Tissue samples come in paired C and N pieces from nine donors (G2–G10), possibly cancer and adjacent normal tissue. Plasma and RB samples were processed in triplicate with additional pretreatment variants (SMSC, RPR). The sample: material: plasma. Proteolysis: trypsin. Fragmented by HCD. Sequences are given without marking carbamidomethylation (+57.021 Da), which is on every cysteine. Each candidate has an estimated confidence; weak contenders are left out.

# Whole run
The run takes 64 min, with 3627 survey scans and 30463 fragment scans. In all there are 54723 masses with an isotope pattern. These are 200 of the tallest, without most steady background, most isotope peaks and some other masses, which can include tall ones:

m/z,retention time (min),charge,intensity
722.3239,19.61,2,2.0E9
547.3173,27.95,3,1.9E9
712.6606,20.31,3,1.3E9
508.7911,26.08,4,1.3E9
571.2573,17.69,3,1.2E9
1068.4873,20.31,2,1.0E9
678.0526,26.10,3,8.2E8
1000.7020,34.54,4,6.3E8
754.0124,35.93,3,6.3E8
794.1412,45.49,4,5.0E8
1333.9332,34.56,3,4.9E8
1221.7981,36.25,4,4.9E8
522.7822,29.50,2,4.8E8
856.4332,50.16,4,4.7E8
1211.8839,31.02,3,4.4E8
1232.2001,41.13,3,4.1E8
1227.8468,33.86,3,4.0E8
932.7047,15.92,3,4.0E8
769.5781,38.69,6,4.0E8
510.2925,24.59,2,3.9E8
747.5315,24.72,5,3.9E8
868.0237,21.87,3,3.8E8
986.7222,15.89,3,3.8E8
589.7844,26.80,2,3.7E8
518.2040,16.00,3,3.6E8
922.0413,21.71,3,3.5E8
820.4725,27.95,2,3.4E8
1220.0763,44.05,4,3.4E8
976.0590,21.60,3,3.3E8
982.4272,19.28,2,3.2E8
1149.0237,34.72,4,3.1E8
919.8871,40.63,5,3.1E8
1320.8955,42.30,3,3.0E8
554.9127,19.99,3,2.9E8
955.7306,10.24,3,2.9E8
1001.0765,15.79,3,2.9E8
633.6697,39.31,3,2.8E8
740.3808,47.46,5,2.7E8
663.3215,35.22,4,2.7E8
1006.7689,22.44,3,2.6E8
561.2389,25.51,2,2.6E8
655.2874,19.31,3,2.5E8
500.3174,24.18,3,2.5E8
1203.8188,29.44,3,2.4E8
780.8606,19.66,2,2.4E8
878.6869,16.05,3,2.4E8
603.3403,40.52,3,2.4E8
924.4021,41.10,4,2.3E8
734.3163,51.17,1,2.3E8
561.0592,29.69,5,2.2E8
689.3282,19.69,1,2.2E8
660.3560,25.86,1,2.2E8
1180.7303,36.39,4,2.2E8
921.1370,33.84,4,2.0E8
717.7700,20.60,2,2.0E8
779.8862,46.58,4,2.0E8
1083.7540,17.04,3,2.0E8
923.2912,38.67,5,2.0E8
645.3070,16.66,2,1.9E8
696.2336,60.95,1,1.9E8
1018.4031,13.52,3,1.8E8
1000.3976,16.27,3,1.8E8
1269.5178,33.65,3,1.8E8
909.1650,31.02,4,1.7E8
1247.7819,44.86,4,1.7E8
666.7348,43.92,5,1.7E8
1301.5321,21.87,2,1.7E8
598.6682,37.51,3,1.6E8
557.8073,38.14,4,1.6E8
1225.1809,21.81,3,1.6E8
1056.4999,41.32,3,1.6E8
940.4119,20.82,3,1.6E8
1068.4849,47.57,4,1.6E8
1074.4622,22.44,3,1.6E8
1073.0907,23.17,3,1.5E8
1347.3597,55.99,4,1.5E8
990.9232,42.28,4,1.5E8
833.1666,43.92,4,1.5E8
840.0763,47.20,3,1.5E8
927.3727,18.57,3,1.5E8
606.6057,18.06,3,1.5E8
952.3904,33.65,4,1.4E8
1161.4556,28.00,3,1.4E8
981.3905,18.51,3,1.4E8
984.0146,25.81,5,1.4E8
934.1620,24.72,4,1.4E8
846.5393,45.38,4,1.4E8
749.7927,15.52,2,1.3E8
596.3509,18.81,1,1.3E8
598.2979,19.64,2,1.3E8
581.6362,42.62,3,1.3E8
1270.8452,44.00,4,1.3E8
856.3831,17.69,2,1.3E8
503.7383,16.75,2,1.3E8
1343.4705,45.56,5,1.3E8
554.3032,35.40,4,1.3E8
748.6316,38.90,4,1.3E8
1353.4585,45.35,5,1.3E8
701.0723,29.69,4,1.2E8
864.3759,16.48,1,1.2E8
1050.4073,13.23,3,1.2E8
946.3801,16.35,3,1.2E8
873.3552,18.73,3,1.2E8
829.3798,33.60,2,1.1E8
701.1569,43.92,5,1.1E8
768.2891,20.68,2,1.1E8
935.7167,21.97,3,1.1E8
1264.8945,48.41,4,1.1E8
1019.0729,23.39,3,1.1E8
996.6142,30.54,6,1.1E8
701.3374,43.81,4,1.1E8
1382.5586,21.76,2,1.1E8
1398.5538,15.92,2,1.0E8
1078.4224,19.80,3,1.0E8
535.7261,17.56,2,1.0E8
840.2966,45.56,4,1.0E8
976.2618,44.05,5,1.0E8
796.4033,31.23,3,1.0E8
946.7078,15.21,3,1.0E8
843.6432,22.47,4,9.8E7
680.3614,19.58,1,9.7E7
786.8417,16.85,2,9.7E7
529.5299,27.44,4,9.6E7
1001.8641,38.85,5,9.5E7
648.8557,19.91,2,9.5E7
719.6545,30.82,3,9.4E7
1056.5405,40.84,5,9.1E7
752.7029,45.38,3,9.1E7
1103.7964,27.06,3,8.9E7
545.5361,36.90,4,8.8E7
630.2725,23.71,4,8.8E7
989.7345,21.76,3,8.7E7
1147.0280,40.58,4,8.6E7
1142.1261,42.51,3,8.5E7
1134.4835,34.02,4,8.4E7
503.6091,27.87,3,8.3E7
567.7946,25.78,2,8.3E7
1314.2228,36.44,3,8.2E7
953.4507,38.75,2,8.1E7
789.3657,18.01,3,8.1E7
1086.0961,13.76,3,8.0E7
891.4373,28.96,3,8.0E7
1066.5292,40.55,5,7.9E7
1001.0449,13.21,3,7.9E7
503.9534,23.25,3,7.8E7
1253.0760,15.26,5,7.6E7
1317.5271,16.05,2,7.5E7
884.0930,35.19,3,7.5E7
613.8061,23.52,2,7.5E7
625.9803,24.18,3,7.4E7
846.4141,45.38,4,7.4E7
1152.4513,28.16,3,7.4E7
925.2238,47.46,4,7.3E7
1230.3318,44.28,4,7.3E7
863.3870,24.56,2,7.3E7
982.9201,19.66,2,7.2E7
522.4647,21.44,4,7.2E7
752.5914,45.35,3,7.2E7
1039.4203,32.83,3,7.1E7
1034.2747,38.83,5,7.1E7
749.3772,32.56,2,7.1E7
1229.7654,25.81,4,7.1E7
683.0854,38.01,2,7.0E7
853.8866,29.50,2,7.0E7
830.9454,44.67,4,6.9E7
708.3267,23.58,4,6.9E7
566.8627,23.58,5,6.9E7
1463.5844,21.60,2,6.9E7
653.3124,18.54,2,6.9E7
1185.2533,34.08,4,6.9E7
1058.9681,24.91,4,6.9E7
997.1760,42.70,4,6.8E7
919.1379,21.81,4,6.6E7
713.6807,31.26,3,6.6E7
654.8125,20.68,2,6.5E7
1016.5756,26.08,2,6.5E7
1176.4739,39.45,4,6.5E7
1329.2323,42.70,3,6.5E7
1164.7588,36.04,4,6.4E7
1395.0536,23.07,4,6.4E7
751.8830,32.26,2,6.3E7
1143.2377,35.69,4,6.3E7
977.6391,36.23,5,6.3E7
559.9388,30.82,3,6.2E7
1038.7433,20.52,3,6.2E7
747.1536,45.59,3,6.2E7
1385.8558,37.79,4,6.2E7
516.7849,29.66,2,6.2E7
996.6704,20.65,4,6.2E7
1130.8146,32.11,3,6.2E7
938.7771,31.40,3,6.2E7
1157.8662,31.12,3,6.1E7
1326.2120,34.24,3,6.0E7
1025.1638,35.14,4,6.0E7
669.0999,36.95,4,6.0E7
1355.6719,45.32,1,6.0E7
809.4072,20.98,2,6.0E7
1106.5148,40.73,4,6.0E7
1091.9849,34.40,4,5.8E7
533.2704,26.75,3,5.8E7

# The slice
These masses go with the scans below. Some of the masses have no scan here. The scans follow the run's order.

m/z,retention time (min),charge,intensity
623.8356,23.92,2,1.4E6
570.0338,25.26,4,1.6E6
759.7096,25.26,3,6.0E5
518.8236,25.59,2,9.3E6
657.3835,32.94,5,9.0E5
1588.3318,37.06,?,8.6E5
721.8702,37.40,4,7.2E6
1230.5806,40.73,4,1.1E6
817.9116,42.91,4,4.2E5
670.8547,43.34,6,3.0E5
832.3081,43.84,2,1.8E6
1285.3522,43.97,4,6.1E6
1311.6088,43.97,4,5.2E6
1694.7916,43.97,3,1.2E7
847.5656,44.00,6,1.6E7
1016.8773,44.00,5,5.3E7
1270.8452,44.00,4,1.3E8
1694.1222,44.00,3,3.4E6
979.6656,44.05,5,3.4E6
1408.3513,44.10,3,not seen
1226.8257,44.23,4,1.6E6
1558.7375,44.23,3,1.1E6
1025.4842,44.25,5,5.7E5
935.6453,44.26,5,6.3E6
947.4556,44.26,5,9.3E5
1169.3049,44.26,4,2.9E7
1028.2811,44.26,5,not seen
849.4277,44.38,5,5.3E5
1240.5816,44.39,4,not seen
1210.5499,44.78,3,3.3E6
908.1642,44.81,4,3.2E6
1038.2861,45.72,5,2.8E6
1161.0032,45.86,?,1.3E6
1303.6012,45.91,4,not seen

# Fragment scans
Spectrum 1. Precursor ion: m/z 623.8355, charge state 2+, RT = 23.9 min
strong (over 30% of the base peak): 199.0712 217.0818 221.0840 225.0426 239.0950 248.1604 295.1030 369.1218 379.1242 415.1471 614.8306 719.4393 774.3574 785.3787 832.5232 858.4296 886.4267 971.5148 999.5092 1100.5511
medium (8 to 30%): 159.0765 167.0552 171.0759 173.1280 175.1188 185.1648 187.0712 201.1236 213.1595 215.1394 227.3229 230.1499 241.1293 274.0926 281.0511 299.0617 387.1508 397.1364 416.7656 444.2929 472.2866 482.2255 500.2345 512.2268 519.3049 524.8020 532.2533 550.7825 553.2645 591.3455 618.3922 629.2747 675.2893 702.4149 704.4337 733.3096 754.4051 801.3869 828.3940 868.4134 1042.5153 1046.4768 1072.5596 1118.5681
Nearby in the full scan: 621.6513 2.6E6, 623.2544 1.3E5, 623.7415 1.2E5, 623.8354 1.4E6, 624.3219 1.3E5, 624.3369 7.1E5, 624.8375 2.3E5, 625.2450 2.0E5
Best hit: [Gln->pyro-Glu]-QSSEITRTITK
Confidence: firm
Annotation:
248.16 y2
618.39 y5
719.44 y6
832.52 y7
416.77 y7^2
524.80 y9^2
199.07 b2
415.15 b4
629.27 b6
785.38 b7
886.43 b8
999.51 b9
1100.55 b10
550.78 b10^2
230.15 y2-H2O
702.41 y6-NH3
472.29 y8-H2O^2
397.14 b4-H2O
868.41 b8-H2O
171.08 a2
387.15 a4
858.43 a8
971.51 a9
1072.56 a10
614.83 precursor-H2O^2
215.14 internal-IT
217.08 internal-SE

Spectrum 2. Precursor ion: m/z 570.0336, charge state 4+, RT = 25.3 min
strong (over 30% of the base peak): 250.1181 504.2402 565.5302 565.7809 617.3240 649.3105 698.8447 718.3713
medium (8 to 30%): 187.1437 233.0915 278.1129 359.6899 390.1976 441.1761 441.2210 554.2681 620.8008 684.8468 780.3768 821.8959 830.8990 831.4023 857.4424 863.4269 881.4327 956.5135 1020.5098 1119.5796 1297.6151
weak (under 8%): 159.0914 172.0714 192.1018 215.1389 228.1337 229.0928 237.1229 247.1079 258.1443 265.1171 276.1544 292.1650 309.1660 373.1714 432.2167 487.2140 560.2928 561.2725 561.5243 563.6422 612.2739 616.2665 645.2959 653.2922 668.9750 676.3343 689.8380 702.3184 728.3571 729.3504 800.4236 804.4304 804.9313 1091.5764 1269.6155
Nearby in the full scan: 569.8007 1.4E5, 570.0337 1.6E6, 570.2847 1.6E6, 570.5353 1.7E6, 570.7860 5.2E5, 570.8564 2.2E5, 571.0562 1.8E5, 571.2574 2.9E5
Best hit: NYYKLRTEGDGVYTLNNEK
Confidence: firm
Annotation:
276.15 y2
390.20 y3
504.24 y4
617.32 y5
309.17 y5^2
718.37 y6
359.69 y6^2
881.43 y7
441.22 y7^2
278.11 b2
441.18 b3
620.80 b10^2
1297.62 b11
649.31 b11^2
698.84 b12^2
780.38 b13^2
830.90 b14^2
554.27 b14^3
258.14 y2-H2O
373.17 y3-NH3
487.21 y4-NH3
863.43 y7-H2O
432.22 y7-H2O^2
689.84 b12-H2O^2
821.90 b14-H2O^2
250.12 a2
1269.62 a11
565.53 precursor-H2O^4
565.78 precursor-NH3^4
187.14 internal-TL-CO
215.14 internal-TL
228.13 internal-LN
229.09 internal-NN
237.12 internal-YT-CO
247.11 internal-YT-H2O
265.12 internal-YT
292.17 internal-YK
831.40 b14^2 M+1

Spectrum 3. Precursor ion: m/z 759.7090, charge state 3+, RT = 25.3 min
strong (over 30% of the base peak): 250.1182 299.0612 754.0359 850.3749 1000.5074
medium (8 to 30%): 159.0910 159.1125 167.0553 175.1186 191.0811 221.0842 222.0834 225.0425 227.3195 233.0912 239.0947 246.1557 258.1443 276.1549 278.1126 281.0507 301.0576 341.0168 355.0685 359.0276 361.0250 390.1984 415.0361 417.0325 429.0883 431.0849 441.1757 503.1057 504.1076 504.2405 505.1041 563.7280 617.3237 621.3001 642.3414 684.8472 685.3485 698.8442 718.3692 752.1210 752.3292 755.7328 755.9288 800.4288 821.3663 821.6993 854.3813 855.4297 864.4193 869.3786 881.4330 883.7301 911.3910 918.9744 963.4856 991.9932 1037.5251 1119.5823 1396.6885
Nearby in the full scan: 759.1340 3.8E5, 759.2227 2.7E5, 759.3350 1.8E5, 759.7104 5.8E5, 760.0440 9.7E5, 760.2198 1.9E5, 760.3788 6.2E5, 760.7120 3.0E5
The same neutral mass as scan 2, at another charge and at about the same time. The peaks in common include scan 2's b3, b12^2, y2, y3, y4, y5, y6 and y7.
Best hit: NYYKLRTEGDGVYTLNNEK
Confidence: firm
Annotation:
276.15 y2
390.20 y3
504.24 y4
617.32 y5
718.37 y6
881.43 y7
1037.53 y9
918.97 y16^2
1000.51 y17^2
278.11 b2
441.18 b3
1396.69 b12
698.84 b12^2
258.14 y2-H2O
991.99 y17-NH3^2
250.12 a2
754.04 precursor-NH3^3

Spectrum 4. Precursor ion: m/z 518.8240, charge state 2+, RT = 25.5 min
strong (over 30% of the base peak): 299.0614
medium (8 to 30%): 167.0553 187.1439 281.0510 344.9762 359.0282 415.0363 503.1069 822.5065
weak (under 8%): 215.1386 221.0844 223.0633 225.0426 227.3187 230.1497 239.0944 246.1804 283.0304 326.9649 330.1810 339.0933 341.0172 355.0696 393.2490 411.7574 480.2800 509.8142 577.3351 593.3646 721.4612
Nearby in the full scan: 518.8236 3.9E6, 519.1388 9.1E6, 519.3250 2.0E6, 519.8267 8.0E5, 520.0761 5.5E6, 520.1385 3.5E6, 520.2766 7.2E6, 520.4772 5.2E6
Best hit: TITKLSFVK
Confidence: firm
Annotation:
246.18 y2
393.25 y3
480.28 y4
593.36 y5
721.46 y6
822.51 y7
411.76 y7^2
215.14 b2
187.14 a2
509.81 precursor-H2O^2

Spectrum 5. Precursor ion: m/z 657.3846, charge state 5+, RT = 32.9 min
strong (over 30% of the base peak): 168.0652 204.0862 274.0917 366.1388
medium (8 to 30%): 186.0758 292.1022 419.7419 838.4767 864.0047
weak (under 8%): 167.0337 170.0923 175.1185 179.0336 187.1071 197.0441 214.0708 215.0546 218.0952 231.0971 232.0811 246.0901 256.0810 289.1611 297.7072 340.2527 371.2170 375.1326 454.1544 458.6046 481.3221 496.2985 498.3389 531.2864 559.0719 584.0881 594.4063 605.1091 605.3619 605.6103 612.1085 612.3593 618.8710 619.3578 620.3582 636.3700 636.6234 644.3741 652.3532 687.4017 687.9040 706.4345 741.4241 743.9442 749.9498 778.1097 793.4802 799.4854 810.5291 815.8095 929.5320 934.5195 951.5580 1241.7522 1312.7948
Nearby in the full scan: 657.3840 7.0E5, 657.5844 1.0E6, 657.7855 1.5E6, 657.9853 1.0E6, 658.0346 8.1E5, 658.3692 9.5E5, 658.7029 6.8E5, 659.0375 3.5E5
Best hit: RPVKLLSGGNTLHLVSTTKTEVIPPLIENR
Confidence: good
Annotation:
175.12 y1
289.16 y2
531.29 y4
644.37 y5
741.42 y6
371.22 y6^2
838.48 y7
419.74 y7^2
951.56 y8
481.32 b4
594.41 b5
297.71 b5^2
618.87 b12^2
687.40 b13^2
458.60 b13^3
743.94 b14^2
496.30 b14^3
793.48 b15^2
778.11 b22^3
815.81 b23^3
929.53 b18-NH3^2
687.90 b13^2 M+1
Probably mixed in: NMEVSVATTTKAQIPILR/3 at m/z 658.04, with b2 246.09, b3 375.13, y4 498.34, y11 1241.75, y12 1312.79

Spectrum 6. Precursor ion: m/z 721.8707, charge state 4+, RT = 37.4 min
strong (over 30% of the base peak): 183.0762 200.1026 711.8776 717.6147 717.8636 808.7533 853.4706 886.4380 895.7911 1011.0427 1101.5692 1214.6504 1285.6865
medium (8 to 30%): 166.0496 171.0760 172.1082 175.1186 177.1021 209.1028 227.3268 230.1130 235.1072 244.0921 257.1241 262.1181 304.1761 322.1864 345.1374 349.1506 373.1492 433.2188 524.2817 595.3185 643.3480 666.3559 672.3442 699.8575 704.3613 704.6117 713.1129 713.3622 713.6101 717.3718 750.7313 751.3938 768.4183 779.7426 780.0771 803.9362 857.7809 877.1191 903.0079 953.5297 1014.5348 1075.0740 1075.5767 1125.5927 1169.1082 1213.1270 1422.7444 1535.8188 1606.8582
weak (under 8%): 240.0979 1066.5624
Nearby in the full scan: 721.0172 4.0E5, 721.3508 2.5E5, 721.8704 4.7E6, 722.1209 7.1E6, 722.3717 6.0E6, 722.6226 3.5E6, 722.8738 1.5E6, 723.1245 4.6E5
Best hit: AQGGFSSTQDTVVALHALSKYGAATFTR
Confidence: firm
Annotation:
175.12 y1
524.28 y4
595.32 y5
666.36 y6
886.44 y8
1014.53 y9
1101.57 y10
1214.65 y11
1285.69 y12
643.35 y12^2
1422.74 y13
711.88 y13^2
1535.82 y14
768.42 y14^2
1606.86 y15
803.94 y15^2
853.47 y16^2
903.01 y17^2
953.53 y18^2
1011.04 y19^2
1075.07 y20^2
1125.59 y21^2
750.73 y21^3
1169.11 y22^2
779.74 y22^3
808.75 y23^3
857.78 y24^3
895.79 y26^3
200.10 b2
257.12 b3
1066.56 y20-NH3^2
183.08 b2-NH3
240.10 b3-NH3
172.11 a2
717.37 precursor-H2O^4
717.61 precursor-NH3^4
209.10 internal-HA
230.11 internal-TQ
235.11 internal-FS
244.09 internal-QD
262.12 internal-GGF
322.19 internal-ALH
345.14 internal-TQD
349.15 internal-GGFS
717.86 precursor-NH3^4 M+1
1075.58 y20^2 M+1

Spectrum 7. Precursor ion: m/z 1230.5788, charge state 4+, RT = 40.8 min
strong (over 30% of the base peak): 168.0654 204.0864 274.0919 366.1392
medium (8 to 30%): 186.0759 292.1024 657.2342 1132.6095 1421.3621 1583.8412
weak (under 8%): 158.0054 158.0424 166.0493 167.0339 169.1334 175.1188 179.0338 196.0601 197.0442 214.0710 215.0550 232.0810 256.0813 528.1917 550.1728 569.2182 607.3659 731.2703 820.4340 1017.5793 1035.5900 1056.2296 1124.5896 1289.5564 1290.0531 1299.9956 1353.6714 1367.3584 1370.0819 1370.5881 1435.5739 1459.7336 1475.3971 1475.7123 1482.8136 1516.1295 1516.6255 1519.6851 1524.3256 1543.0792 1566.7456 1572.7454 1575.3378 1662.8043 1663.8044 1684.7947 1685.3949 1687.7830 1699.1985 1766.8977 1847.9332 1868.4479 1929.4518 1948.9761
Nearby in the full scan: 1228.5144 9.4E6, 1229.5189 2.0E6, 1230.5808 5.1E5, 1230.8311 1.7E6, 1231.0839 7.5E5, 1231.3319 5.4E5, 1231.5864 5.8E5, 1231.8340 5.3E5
Best hit: no reliable match

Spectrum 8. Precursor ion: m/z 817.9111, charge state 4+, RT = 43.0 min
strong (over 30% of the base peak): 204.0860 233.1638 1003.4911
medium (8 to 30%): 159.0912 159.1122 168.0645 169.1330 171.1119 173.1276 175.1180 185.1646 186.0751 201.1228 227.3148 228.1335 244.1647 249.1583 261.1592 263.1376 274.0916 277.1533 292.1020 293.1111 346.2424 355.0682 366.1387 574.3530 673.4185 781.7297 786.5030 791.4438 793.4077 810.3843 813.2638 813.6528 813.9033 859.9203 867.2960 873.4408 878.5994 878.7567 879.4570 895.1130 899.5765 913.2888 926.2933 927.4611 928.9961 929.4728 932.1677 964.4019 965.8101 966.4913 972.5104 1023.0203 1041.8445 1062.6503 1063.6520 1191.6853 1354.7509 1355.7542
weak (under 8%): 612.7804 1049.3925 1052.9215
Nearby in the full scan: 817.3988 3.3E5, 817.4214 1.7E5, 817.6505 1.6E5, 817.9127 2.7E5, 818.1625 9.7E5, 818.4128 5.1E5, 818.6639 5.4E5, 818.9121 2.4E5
Best hit: FINDYGTHYITSGSMGGIYEYILVIDKAK
Confidence: good
Annotation:
346.24 y3
574.35 y5
673.42 y6
786.50 y7
899.58 y8
1062.65 y9
1191.69 y10
1354.75 y11
791.44 y14^2
929.00 y17^2
972.51 y18^2
1023.02 y19^2
1003.49 y27^3
261.16 b2
612.78 b10^2
201.12 y2-NH3
233.16 a2
813.65 precursor-NH3^4
171.11 internal-GI
228.13 internal-IN
249.16 internal-YI-CO
277.15 internal-YI
293.11 internal-YE
813.90 precursor-NH3^4 M+1
1355.75 y11 M+1

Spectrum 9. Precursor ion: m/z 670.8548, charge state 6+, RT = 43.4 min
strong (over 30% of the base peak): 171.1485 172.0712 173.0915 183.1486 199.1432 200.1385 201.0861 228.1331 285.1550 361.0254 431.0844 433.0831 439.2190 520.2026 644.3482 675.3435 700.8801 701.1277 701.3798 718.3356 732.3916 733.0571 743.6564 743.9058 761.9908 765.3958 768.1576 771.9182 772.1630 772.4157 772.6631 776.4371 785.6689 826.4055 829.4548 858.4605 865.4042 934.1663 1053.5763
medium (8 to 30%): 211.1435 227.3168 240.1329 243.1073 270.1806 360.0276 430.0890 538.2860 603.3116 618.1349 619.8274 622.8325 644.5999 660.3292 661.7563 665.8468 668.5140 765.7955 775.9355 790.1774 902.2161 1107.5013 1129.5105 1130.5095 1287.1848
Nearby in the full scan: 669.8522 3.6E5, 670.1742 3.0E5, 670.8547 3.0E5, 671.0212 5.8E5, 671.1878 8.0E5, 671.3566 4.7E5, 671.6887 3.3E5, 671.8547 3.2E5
Best hit: VVAEGFDFANGINISPDGKYVYIAELLAHKIHVYEK
Confidence: good
Annotation:
439.22 y3
538.29 y4
675.34 y5
1053.58 y8
775.94 y13^2
829.45 y21^3
1287.18 y22^2
858.46 y22^3
934.17 y24^3
199.14 b2
270.18 b3
603.31 b6
718.34 b7
865.40 b8
1107.50 b11
171.15 a2
243.11 internal-ANG
285.16 internal-NGI
660.33 internal-PDGKYV

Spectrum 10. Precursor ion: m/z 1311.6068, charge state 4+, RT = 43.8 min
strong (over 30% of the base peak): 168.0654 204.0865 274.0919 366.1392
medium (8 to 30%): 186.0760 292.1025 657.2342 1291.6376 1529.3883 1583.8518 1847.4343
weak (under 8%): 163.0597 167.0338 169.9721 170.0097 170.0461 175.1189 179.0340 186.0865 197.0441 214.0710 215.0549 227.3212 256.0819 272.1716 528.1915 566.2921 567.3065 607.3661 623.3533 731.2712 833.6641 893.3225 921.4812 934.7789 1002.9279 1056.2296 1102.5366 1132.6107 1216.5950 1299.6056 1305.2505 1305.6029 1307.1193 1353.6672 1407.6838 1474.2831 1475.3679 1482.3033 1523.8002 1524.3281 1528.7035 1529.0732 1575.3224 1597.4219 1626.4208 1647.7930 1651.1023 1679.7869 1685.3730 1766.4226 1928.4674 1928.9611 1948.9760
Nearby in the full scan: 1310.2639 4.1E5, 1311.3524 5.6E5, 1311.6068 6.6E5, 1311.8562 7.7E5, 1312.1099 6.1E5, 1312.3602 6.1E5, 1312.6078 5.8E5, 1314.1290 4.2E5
Best hit: unknown

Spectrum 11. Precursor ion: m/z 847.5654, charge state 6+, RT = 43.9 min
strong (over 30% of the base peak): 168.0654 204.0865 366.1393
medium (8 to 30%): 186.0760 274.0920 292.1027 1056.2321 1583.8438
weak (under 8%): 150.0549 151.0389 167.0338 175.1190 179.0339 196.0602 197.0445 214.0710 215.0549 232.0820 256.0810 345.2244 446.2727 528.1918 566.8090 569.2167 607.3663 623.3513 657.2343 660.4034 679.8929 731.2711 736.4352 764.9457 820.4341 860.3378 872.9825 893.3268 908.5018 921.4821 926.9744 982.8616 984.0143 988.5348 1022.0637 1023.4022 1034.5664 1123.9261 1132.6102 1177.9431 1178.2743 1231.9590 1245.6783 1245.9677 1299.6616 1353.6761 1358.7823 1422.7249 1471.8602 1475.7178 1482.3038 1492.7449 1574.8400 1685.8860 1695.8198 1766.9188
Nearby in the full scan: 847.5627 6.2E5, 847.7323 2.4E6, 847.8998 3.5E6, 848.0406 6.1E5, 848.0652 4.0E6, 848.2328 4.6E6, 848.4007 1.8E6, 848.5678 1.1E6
Best hit: LSLHRPALEDLLLGSEAN[Glycan:HexNAc5Hex5NeuAc1]LTCTLTGLR
Confidence: good
Annotation:
175.12 y1
345.22 y3
446.27 y4
660.40 y6
820.43 y7
921.48 y8
1034.57 y9
1492.74 y14
607.37 b5
1132.61 b10
566.81 b10^2
623.35 b11^2
1358.78 b12
679.89 b12^2
1471.86 b13
736.44 b13^2
764.95 b14^2
872.98 b16^2
908.50 b17^2
1022.06 b19^2
1475.72 y14-NH3
168.07 HexNAc-2H2O oxonium
186.08 HexNAc-H2O oxonium
204.09 HexNAc oxonium
274.09 NeuAc-H2O oxonium
292.10 NeuAc oxonium
366.14 HexHexNAc oxonium
528.19 Hex2HexNAc oxonium
657.23 HexHexNAcNeuAc oxonium
988.53 Y0^3
1056.23 Y1^3
1123.93 Y2^3
1177.94 Y3^3
1231.96 Y4^3
1482.30 Y0^2
1583.84 Y1^2
1178.27 Y3^3 M+1

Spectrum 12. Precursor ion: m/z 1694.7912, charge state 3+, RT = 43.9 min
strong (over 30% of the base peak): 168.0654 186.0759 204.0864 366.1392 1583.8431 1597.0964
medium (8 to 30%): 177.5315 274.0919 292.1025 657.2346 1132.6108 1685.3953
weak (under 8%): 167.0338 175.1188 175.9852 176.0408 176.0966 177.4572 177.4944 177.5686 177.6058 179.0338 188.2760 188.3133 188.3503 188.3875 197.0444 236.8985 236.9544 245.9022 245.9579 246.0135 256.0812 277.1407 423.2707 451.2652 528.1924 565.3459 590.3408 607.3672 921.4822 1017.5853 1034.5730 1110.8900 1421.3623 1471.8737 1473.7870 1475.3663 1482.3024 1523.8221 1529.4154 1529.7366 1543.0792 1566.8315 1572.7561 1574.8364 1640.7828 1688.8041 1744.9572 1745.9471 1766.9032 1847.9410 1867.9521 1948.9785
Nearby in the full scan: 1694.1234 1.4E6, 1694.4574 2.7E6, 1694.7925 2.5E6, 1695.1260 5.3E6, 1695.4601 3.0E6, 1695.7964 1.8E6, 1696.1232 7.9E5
Best hit: LSLHRPALEDLLLGSEAN[Glycan:HexNAc5Hex5NeuAc1]LTCTLTGLR via the M+2 peak
Confidence: good
Annotation:
175.12 y1
921.48 y8
1034.57 y9
451.27 b4
607.37 b5
1017.59 b9
1132.61 b10
1471.87 b13
1744.96 b16
590.34 b5-NH3
423.27 a4
168.07 HexNAc-2H2O oxonium
186.08 HexNAc-H2O oxonium
204.09 HexNAc oxonium
274.09 NeuAc-H2O oxonium
292.10 NeuAc oxonium
366.14 HexHexNAc oxonium
528.19 Hex2HexNAc oxonium
657.23 HexHexNAcNeuAc oxonium
1482.30 Y0^2
1583.84 Y1^2
1685.40 Y2^2
1745.95 b16 M+1

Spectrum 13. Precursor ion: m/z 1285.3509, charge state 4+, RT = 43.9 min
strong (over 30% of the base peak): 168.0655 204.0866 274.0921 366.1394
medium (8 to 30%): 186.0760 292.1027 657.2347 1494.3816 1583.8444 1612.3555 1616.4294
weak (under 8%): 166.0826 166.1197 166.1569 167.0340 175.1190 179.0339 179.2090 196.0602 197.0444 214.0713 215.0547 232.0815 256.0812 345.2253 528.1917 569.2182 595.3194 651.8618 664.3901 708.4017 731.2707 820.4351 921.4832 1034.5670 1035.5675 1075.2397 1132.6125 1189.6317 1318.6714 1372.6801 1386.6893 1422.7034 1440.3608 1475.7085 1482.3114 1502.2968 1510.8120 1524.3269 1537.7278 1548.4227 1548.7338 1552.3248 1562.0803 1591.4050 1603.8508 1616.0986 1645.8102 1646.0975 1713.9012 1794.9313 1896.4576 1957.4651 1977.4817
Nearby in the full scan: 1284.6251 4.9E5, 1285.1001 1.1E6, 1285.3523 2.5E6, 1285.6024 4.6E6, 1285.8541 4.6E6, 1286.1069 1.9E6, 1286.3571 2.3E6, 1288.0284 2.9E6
Best hit: LSLHRPALEDLLLGSEANLTCTLTGLR with an N-glycan of about 2175 Da, composition not settled
Confidence: good
Annotation:
175.12 y1
345.23 y3
820.44 y7
921.48 y8
1034.57 y9
1132.61 b10
1475.71 y14-NH3
168.07 HexNAc-2H2O oxonium
186.08 HexNAc-H2O oxonium
204.09 HexNAc oxonium
366.14 HexHexNAc oxonium
528.19 Hex2HexNAc oxonium
1482.31 Y0^2
1583.84 Y1^2
1035.57 y9 M+1

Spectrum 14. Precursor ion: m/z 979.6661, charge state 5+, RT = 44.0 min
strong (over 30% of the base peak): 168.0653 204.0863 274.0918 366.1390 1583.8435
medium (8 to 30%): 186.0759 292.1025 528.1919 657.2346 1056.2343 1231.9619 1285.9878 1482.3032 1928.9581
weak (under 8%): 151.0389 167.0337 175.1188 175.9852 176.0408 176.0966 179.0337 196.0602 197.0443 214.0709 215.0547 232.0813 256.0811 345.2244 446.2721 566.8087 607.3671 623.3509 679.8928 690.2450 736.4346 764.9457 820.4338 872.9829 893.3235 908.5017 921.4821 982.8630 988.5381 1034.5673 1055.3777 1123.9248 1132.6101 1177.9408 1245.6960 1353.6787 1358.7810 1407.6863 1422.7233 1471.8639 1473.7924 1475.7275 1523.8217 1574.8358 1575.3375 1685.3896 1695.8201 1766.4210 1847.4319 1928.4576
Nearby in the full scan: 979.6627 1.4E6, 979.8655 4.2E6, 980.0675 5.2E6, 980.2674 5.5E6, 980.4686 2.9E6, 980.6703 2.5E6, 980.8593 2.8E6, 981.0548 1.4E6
Best hit: LSLHRPALEDLLLGSEANLTCTLTGLR, glycosylated (about 1931 Da of glycan, composition uncertain)
Confidence: good
Annotation:
175.12 y1
345.22 y3
446.27 y4
820.43 y7
921.48 y8
1034.57 y9
607.37 b5
1132.61 b10
566.81 b10^2
1245.70 b11
623.35 b11^2
1358.78 b12
679.89 b12^2
1471.86 b13
736.43 b13^2
764.95 b14^2
872.98 b16^2
908.50 b17^2
1475.73 y14-NH3
168.07 HexNAc-2H2O oxonium
186.08 HexNAc-H2O oxonium
204.09 HexNAc oxonium
366.14 HexHexNAc oxonium
528.19 Hex2HexNAc oxonium
988.54 Y0^3
1056.23 Y1^3
1123.92 Y2^3
1177.94 Y3^3
1231.96 Y4^3
1285.99 Y5^3
1482.30 Y0^2
1583.84 Y1^2
1685.39 Y2^2
1766.42 Y3^2
1847.43 Y4^2
1928.46 Y5^2
1928.96 Y5^2 M+1

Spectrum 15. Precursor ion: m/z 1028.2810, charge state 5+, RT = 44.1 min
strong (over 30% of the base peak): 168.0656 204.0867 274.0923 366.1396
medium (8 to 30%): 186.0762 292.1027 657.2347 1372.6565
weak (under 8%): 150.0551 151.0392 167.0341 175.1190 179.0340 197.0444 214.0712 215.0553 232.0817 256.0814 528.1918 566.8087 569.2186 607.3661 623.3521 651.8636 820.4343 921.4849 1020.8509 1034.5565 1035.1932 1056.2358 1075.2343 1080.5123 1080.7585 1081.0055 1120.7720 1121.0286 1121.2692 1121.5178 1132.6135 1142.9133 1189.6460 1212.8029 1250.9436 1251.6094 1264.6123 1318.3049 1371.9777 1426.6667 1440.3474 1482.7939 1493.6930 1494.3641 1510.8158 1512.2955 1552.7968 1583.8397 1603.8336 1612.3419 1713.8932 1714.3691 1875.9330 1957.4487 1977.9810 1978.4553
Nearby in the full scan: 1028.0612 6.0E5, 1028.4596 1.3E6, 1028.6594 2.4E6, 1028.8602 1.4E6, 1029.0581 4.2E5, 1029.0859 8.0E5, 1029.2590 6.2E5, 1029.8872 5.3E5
Best hit: no reliable match

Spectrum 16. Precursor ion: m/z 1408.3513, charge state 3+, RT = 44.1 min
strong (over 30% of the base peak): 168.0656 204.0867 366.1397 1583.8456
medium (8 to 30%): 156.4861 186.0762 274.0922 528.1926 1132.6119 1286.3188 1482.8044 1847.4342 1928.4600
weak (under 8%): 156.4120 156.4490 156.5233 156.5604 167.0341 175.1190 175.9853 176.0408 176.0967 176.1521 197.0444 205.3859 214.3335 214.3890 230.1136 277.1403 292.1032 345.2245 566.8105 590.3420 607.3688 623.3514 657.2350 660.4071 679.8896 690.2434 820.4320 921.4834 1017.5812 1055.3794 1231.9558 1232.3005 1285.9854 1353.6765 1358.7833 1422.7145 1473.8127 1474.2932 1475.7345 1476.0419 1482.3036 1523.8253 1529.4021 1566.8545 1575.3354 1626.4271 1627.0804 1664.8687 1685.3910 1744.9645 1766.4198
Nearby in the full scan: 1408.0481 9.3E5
Best hit: LSLHRPALEDLLLGSEANLTCTLTGLR plus an N-glycan near 1257 Da; its composition is open, taking the precursor as the M+2 isotope peak
Confidence: good
Annotation:
175.12 y1
345.22 y3
660.41 y6
820.43 y7
921.48 y8
607.37 b5
1017.58 b9
1132.61 b10
566.81 b10^2
623.35 b11^2
1358.78 b12
679.89 b12^2
1744.96 b16
590.34 b5-NH3
168.07 HexNAc-2H2O oxonium
186.08 HexNAc-H2O oxonium
204.09 HexNAc oxonium
366.14 HexHexNAc oxonium
528.19 Hex2HexNAc oxonium
1231.96 Y4^3
1285.99 Y5^3
1482.30 Y0^2
1583.85 Y1^2
1685.39 Y2^2
1766.42 Y3^2
1847.43 Y4^2
1928.46 Y5^2
1232.30 Y4^3 M+1
1286.32 Y5^3 M+1
1482.80 Y0^2 M+1

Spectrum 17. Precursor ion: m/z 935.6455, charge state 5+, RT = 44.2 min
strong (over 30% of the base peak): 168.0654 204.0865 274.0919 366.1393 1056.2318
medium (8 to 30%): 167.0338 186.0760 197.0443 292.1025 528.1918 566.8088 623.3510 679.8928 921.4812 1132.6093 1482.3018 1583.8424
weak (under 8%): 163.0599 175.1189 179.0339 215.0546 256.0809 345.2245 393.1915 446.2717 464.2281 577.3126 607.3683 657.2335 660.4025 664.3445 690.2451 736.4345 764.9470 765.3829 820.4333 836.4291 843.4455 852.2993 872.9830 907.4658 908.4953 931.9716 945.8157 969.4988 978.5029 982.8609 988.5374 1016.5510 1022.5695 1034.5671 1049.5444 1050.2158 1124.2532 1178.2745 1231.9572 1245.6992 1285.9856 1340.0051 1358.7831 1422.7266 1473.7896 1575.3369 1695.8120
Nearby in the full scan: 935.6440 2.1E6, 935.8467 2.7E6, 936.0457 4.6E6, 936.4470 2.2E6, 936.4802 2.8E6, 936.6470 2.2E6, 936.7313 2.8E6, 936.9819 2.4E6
Best hit: LSLHRPALEDLLLGSEAN[Glycan:HexNAc3Hex5NeuAc1]LTCTLTGLR
Confidence: good
Annotation:
175.12 y1
345.22 y3
446.27 y4
660.40 y6
820.43 y7
921.48 y8
1034.57 y9
607.37 b5
1132.61 b10
566.81 b10^2
1245.70 b11
623.35 b11^2
1358.78 b12
679.89 b12^2
736.43 b13^2
764.95 b14^2
872.98 b16^2
908.50 b17^2
1016.55 y9-H2O
168.07 HexNAc-2H2O oxonium
186.08 HexNAc-H2O oxonium
204.09 HexNAc oxonium
274.09 NeuAc-H2O oxonium
292.10 NeuAc oxonium
366.14 HexHexNAc oxonium
528.19 Hex2HexNAc oxonium
657.23 HexHexNAcNeuAc oxonium
988.54 Y0^3
1056.23 Y1^3
1231.96 Y4^3
1285.99 Y5^3
1482.30 Y0^2
1583.84 Y1^2

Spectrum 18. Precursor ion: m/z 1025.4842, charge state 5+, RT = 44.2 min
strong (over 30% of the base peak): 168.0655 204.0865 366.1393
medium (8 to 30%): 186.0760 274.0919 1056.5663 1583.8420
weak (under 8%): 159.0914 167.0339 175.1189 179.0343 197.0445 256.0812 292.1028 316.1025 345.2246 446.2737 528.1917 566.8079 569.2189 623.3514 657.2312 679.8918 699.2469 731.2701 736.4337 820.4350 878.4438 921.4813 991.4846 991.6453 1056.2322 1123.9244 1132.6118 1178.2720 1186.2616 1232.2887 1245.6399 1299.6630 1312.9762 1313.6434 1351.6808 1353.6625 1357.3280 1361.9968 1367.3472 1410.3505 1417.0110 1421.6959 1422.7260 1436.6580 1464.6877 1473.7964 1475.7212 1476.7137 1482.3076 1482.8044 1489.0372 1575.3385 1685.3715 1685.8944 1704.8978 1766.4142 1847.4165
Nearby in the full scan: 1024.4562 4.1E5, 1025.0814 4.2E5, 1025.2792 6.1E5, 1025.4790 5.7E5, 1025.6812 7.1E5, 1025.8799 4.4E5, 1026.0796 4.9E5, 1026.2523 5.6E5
Best hit: LSLHRPALEDLLLGSEAN[Glycan:HexNAc6Hex4NeuAc1]LTCTLTGLR via the M+2 peak
Confidence: good
Annotation:
175.12 y1
345.22 y3
446.27 y4
820.44 y7
921.48 y8
1132.61 b10
566.81 b10^2
623.35 b11^2
679.89 b12^2
736.43 b13^2
1475.72 y14-NH3
168.07 HexNAc-2H2O oxonium
186.08 HexNAc-H2O oxonium
204.09 HexNAc oxonium
274.09 NeuAc-H2O oxonium
292.10 NeuAc oxonium
366.14 HexHexNAc oxonium
528.19 Hex2HexNAc oxonium
657.23 HexHexNAcNeuAc oxonium
1056.23 Y1^3
1123.92 Y2^3
1482.31 Y0^2
1583.84 Y1^2
1685.37 Y2^2
1766.41 Y3^2
1056.57 Y1^3 M+1
1476.71 y14-NH3 M+1
1482.80 Y0^2 M+1

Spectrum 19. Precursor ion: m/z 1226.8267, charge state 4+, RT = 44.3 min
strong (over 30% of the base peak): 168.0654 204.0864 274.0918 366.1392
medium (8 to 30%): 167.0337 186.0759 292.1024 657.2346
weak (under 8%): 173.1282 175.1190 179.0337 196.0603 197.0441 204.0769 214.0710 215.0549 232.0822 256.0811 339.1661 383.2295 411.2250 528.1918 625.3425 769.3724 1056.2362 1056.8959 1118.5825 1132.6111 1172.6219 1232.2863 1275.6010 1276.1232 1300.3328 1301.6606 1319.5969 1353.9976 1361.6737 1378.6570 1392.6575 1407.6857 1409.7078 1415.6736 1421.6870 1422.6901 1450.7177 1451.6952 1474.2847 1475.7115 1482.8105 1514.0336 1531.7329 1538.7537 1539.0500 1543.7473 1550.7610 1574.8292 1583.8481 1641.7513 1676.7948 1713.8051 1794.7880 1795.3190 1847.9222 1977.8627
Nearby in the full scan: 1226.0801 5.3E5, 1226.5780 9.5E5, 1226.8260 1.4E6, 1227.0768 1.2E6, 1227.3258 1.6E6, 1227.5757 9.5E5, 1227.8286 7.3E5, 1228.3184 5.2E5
Best hit: no confident match

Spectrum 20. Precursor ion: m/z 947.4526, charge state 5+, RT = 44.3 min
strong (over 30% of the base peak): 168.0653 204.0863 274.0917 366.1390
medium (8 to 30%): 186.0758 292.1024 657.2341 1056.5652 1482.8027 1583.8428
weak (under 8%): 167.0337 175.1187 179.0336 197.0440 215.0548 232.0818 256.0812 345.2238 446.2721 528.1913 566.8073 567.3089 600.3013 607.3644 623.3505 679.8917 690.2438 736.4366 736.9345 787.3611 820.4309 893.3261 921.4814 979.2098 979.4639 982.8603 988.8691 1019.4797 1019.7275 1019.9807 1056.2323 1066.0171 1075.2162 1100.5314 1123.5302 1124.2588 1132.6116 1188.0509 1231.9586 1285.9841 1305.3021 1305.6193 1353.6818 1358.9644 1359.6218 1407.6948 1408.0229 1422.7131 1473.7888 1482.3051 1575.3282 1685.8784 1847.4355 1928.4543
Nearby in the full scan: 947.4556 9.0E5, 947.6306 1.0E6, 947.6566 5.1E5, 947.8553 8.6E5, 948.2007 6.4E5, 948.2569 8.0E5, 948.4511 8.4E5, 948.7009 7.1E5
Best hit: LSLHRPALEDLLLGSEANLTCTLTGLR, glycosylated (about 1769 Da of glycan, composition uncertain), taking the precursor as the M+1 isotope peak
Confidence: good
Annotation:
175.12 y1
345.22 y3
446.27 y4
820.43 y7
921.48 y8
607.36 b5
1132.61 b10
566.81 b10^2
623.35 b11^2
679.89 b12^2
736.44 b13^2
168.07 HexNAc-2H2O oxonium
186.08 HexNAc-H2O oxonium
204.09 HexNAc oxonium
366.14 HexHexNAc oxonium
528.19 Hex2HexNAc oxonium
1056.23 Y1^3
1231.96 Y4^3
1285.98 Y5^3
1482.31 Y0^2
1583.84 Y1^2
1847.44 Y4^2
1928.45 Y5^2
567.31 b10^2 M+1
736.93 b13^2 M+1
1056.57 Y1^3 M+1
1482.80 Y0^2 M+1

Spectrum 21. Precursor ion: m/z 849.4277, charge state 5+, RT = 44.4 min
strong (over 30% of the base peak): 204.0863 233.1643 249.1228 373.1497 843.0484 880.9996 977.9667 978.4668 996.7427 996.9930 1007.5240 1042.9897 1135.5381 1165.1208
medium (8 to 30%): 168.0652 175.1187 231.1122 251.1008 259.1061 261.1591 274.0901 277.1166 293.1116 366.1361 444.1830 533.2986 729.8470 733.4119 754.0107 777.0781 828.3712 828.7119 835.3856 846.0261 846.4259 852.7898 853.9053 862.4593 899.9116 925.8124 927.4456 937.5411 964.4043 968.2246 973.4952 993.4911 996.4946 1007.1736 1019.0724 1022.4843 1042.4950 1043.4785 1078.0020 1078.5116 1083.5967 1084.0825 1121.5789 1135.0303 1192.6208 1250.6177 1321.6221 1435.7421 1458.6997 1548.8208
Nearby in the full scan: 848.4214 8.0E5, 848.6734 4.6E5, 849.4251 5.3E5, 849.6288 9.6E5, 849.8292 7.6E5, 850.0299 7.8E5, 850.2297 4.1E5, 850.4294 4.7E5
Best hit: FINDYGTHYITSGSMGGIYEYILVIDKAKMESLGITSR
Confidence: good
Annotation:
175.12 y1
533.30 y5
733.41 y7
862.46 y8
993.49 y9
1121.58 y10
1192.62 y11
1435.74 y13
1548.82 y14
881.00 y16^2
937.54 y17^2
1019.07 y18^2
1083.60 y19^2
1165.12 y20^2
777.08 y20^3
852.79 y23^3
973.50 y27^3
1007.17 y28^3
261.16 b2
233.16 a2
846.03 precursor-NH3^5

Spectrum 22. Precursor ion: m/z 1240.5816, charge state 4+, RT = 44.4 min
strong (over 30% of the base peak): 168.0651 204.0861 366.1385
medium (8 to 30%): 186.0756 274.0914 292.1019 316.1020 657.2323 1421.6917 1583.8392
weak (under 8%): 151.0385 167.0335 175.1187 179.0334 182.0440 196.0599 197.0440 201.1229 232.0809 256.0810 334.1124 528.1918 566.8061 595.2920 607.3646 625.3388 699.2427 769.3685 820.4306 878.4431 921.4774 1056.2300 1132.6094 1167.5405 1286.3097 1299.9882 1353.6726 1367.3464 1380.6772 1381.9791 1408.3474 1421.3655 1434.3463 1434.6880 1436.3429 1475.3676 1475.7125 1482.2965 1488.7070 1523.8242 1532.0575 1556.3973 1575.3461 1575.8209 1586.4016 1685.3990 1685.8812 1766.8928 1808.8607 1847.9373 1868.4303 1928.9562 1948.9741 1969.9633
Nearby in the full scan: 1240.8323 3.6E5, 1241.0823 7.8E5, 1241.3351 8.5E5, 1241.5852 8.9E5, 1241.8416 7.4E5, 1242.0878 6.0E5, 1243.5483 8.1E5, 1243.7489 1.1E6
Best hit: LSLHRPALEDLLLGSEANLTCTLTGLR, glycosylated (about 1996 Da of glycan, composition uncertain)
Confidence: good
Annotation:
175.12 y1
820.43 y7
921.48 y8
201.12 b2
607.36 b5
1132.61 b10
566.81 b10^2
1475.71 y14-NH3
168.07 HexNAc-2H2O oxonium
186.08 HexNAc-H2O oxonium
204.09 HexNAc oxonium
274.09 NeuAc-H2O oxonium
292.10 NeuAc oxonium
366.14 HexHexNAc oxonium
528.19 Hex2HexNAc oxonium
657.23 HexHexNAcNeuAc oxonium
1056.23 Y1^3
1482.30 Y0^2
1583.84 Y1^2

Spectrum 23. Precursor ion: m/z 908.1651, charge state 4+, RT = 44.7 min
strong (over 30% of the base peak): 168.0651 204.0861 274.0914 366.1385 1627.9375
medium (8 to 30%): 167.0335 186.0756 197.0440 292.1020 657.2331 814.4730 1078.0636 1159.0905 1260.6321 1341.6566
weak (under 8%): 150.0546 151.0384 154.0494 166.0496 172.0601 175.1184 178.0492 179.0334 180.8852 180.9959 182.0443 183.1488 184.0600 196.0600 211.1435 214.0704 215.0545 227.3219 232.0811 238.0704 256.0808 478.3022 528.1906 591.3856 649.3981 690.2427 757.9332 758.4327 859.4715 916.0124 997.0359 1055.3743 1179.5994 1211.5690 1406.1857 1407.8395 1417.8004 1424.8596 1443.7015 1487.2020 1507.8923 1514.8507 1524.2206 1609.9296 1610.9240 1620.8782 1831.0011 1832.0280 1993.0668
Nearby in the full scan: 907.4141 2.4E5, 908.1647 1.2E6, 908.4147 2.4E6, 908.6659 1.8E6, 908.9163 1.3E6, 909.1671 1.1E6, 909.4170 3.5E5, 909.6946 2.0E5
Best hit: LPPGLLAN[Glycan:HexNAc4Hex5NeuAc2]FTLLR
Confidence: good
Annotation:
175.12 y1
649.40 y5
211.14 b2
478.30 b5
591.39 b6
183.15 a2
168.07 HexNAc-2H2O oxonium
186.08 HexNAc-H2O oxonium
204.09 HexNAc oxonium
274.09 NeuAc-H2O oxonium
292.10 NeuAc oxonium
366.14 HexHexNAc oxonium
528.19 Hex2HexNAc oxonium
657.23 HexHexNAcNeuAc oxonium
814.47 Y1^2
916.01 Y2^2
997.04 Y3^2
1078.06 Y4^2
1159.09 Y5^2
1424.86 Y0
1627.94 Y1
1831.00 Y2
1993.07 Y3

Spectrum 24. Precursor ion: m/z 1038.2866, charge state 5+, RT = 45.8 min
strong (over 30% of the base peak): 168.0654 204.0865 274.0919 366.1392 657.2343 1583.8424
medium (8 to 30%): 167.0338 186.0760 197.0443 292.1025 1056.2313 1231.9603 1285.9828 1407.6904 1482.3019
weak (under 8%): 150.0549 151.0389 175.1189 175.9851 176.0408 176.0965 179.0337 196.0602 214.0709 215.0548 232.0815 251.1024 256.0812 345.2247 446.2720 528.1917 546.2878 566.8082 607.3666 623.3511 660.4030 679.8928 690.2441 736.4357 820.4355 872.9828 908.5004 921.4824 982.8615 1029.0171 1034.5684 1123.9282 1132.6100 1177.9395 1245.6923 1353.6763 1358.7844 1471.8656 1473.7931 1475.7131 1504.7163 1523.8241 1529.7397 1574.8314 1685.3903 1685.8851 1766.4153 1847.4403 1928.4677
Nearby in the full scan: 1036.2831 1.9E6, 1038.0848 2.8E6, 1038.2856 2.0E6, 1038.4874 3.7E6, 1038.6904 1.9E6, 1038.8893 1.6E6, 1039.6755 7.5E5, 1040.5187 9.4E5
Best hit: LSLHRPALEDLLLGSEANLTCTLTGLR with an N-glycan of about 2223 Da, composition not settled, taking the precursor as the M+1 isotope peak
Confidence: good
Annotation:
175.12 y1
345.22 y3
446.27 y4
660.40 y6
820.44 y7
921.48 y8
1034.57 y9
607.37 b5
1132.61 b10
566.81 b10^2
1245.69 b11
623.35 b11^2
1358.78 b12
679.89 b12^2
1471.87 b13
736.44 b13^2
872.98 b16^2
908.50 b17^2
1475.71 y14-NH3
168.07 HexNAc-2H2O oxonium
186.08 HexNAc-H2O oxonium
204.09 HexNAc oxonium
366.14 HexHexNAc oxonium
528.19 Hex2HexNAc oxonium
1056.23 Y1^3
1123.93 Y2^3
1177.94 Y3^3
1231.96 Y4^3
1285.98 Y5^3
1482.30 Y0^2
1583.84 Y1^2
1685.39 Y2^2
1766.42 Y3^2
1847.44 Y4^2
1928.47 Y5^2
1685.89 Y2^2 M+1

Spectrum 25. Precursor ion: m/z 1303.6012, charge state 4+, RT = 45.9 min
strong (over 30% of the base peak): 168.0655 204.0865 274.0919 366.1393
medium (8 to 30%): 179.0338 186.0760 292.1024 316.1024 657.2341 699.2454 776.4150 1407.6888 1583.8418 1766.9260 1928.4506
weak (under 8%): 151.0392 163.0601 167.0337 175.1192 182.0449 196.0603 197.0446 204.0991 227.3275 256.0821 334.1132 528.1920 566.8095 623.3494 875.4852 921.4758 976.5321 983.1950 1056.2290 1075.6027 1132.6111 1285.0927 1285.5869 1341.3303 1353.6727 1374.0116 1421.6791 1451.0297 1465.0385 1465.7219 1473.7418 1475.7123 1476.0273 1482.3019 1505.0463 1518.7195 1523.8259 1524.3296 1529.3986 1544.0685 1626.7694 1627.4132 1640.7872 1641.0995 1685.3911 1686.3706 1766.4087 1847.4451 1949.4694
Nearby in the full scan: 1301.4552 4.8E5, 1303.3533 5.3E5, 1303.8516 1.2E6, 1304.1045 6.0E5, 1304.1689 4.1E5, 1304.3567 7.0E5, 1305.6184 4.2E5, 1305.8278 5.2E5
Best hit: none found

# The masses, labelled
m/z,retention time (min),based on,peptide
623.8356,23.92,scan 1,[Gln->pyro-Glu]-QSSEITRTITK
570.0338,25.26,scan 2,NYYKLRTEGDGVYTLNNEK
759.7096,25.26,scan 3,NYYKLRTEGDGVYTLNNEK
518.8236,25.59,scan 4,TITKLSFVK
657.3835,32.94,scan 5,RPVKLLSGGNTLHLVSTTKTEVIPPLIENR
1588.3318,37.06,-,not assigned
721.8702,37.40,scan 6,AQGGFSSTQDTVVALHALSKYGAATFTR
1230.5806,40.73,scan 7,not assigned
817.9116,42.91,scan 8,FINDYGTHYITSGSMGGIYEYILVIDKAK
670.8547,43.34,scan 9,VVAEGFDFANGINISPDGKYVYIAELLAHKIHVYEK
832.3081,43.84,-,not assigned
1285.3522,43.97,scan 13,LSLHRPALEDLLLGSEANLTCTLTGLR carrying about 2175 Da of N-glycan of unsettled composition
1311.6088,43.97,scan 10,not assigned
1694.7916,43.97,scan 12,LSLHRPALEDLLLGSEAN[Glycan:HexNAc5Hex5NeuAc1]LTCTLTGLR via the M+2 peak
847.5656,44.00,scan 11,LSLHRPALEDLLLGSEAN[Glycan:HexNAc5Hex5NeuAc1]LTCTLTGLR
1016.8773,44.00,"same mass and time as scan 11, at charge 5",LSLHRPALEDLLLGSEAN[Glycan:HexNAc5Hex5NeuAc1]LTCTLTGLR
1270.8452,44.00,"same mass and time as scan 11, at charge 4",LSLHRPALEDLLLGSEAN[Glycan:HexNAc5Hex5NeuAc1]LTCTLTGLR
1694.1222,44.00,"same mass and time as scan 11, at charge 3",LSLHRPALEDLLLGSEAN[Glycan:HexNAc5Hex5NeuAc1]LTCTLTGLR
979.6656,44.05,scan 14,LSLHRPALEDLLLGSEANLTCTLTGLR plus an N-glycan near 1931 Da; its composition is open
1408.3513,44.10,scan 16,"LSLHRPALEDLLLGSEANLTCTLTGLR carrying about 1257 Da of N-glycan of unsettled composition, taking the precursor as the M+2 isotope peak"
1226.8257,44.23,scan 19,not assigned
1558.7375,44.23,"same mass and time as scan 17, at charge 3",LSLHRPALEDLLLGSEAN[Glycan:HexNAc3Hex5NeuAc1]LTCTLTGLR
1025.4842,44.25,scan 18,LSLHRPALEDLLLGSEAN[Glycan:HexNAc6Hex4NeuAc1]LTCTLTGLR via the M+2 peak
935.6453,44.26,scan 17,LSLHRPALEDLLLGSEAN[Glycan:HexNAc3Hex5NeuAc1]LTCTLTGLR
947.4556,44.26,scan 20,"LSLHRPALEDLLLGSEANLTCTLTGLR carrying about 1769 Da of N-glycan of unsettled composition, taking the precursor as the M+1 isotope peak"
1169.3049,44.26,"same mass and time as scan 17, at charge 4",LSLHRPALEDLLLGSEAN[Glycan:HexNAc3Hex5NeuAc1]LTCTLTGLR
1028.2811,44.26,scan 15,not assigned
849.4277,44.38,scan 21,FINDYGTHYITSGSMGGIYEYILVIDKAKMESLGITSR
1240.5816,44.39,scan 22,"LSLHRPALEDLLLGSEANLTCTLTGLR, glycosylated (about 1996 Da of glycan, composition uncertain)"
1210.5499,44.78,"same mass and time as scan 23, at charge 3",LPPGLLAN[Glycan:HexNAc4Hex5NeuAc2]FTLLR
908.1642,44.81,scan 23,LPPGLLAN[Glycan:HexNAc4Hex5NeuAc2]FTLLR
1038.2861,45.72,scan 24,"LSLHRPALEDLLLGSEANLTCTLTGLR, glycosylated (about 2223 Da of glycan, composition uncertain), taking the precursor as the M+1 isotope peak"
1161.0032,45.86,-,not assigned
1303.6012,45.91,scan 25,not assigned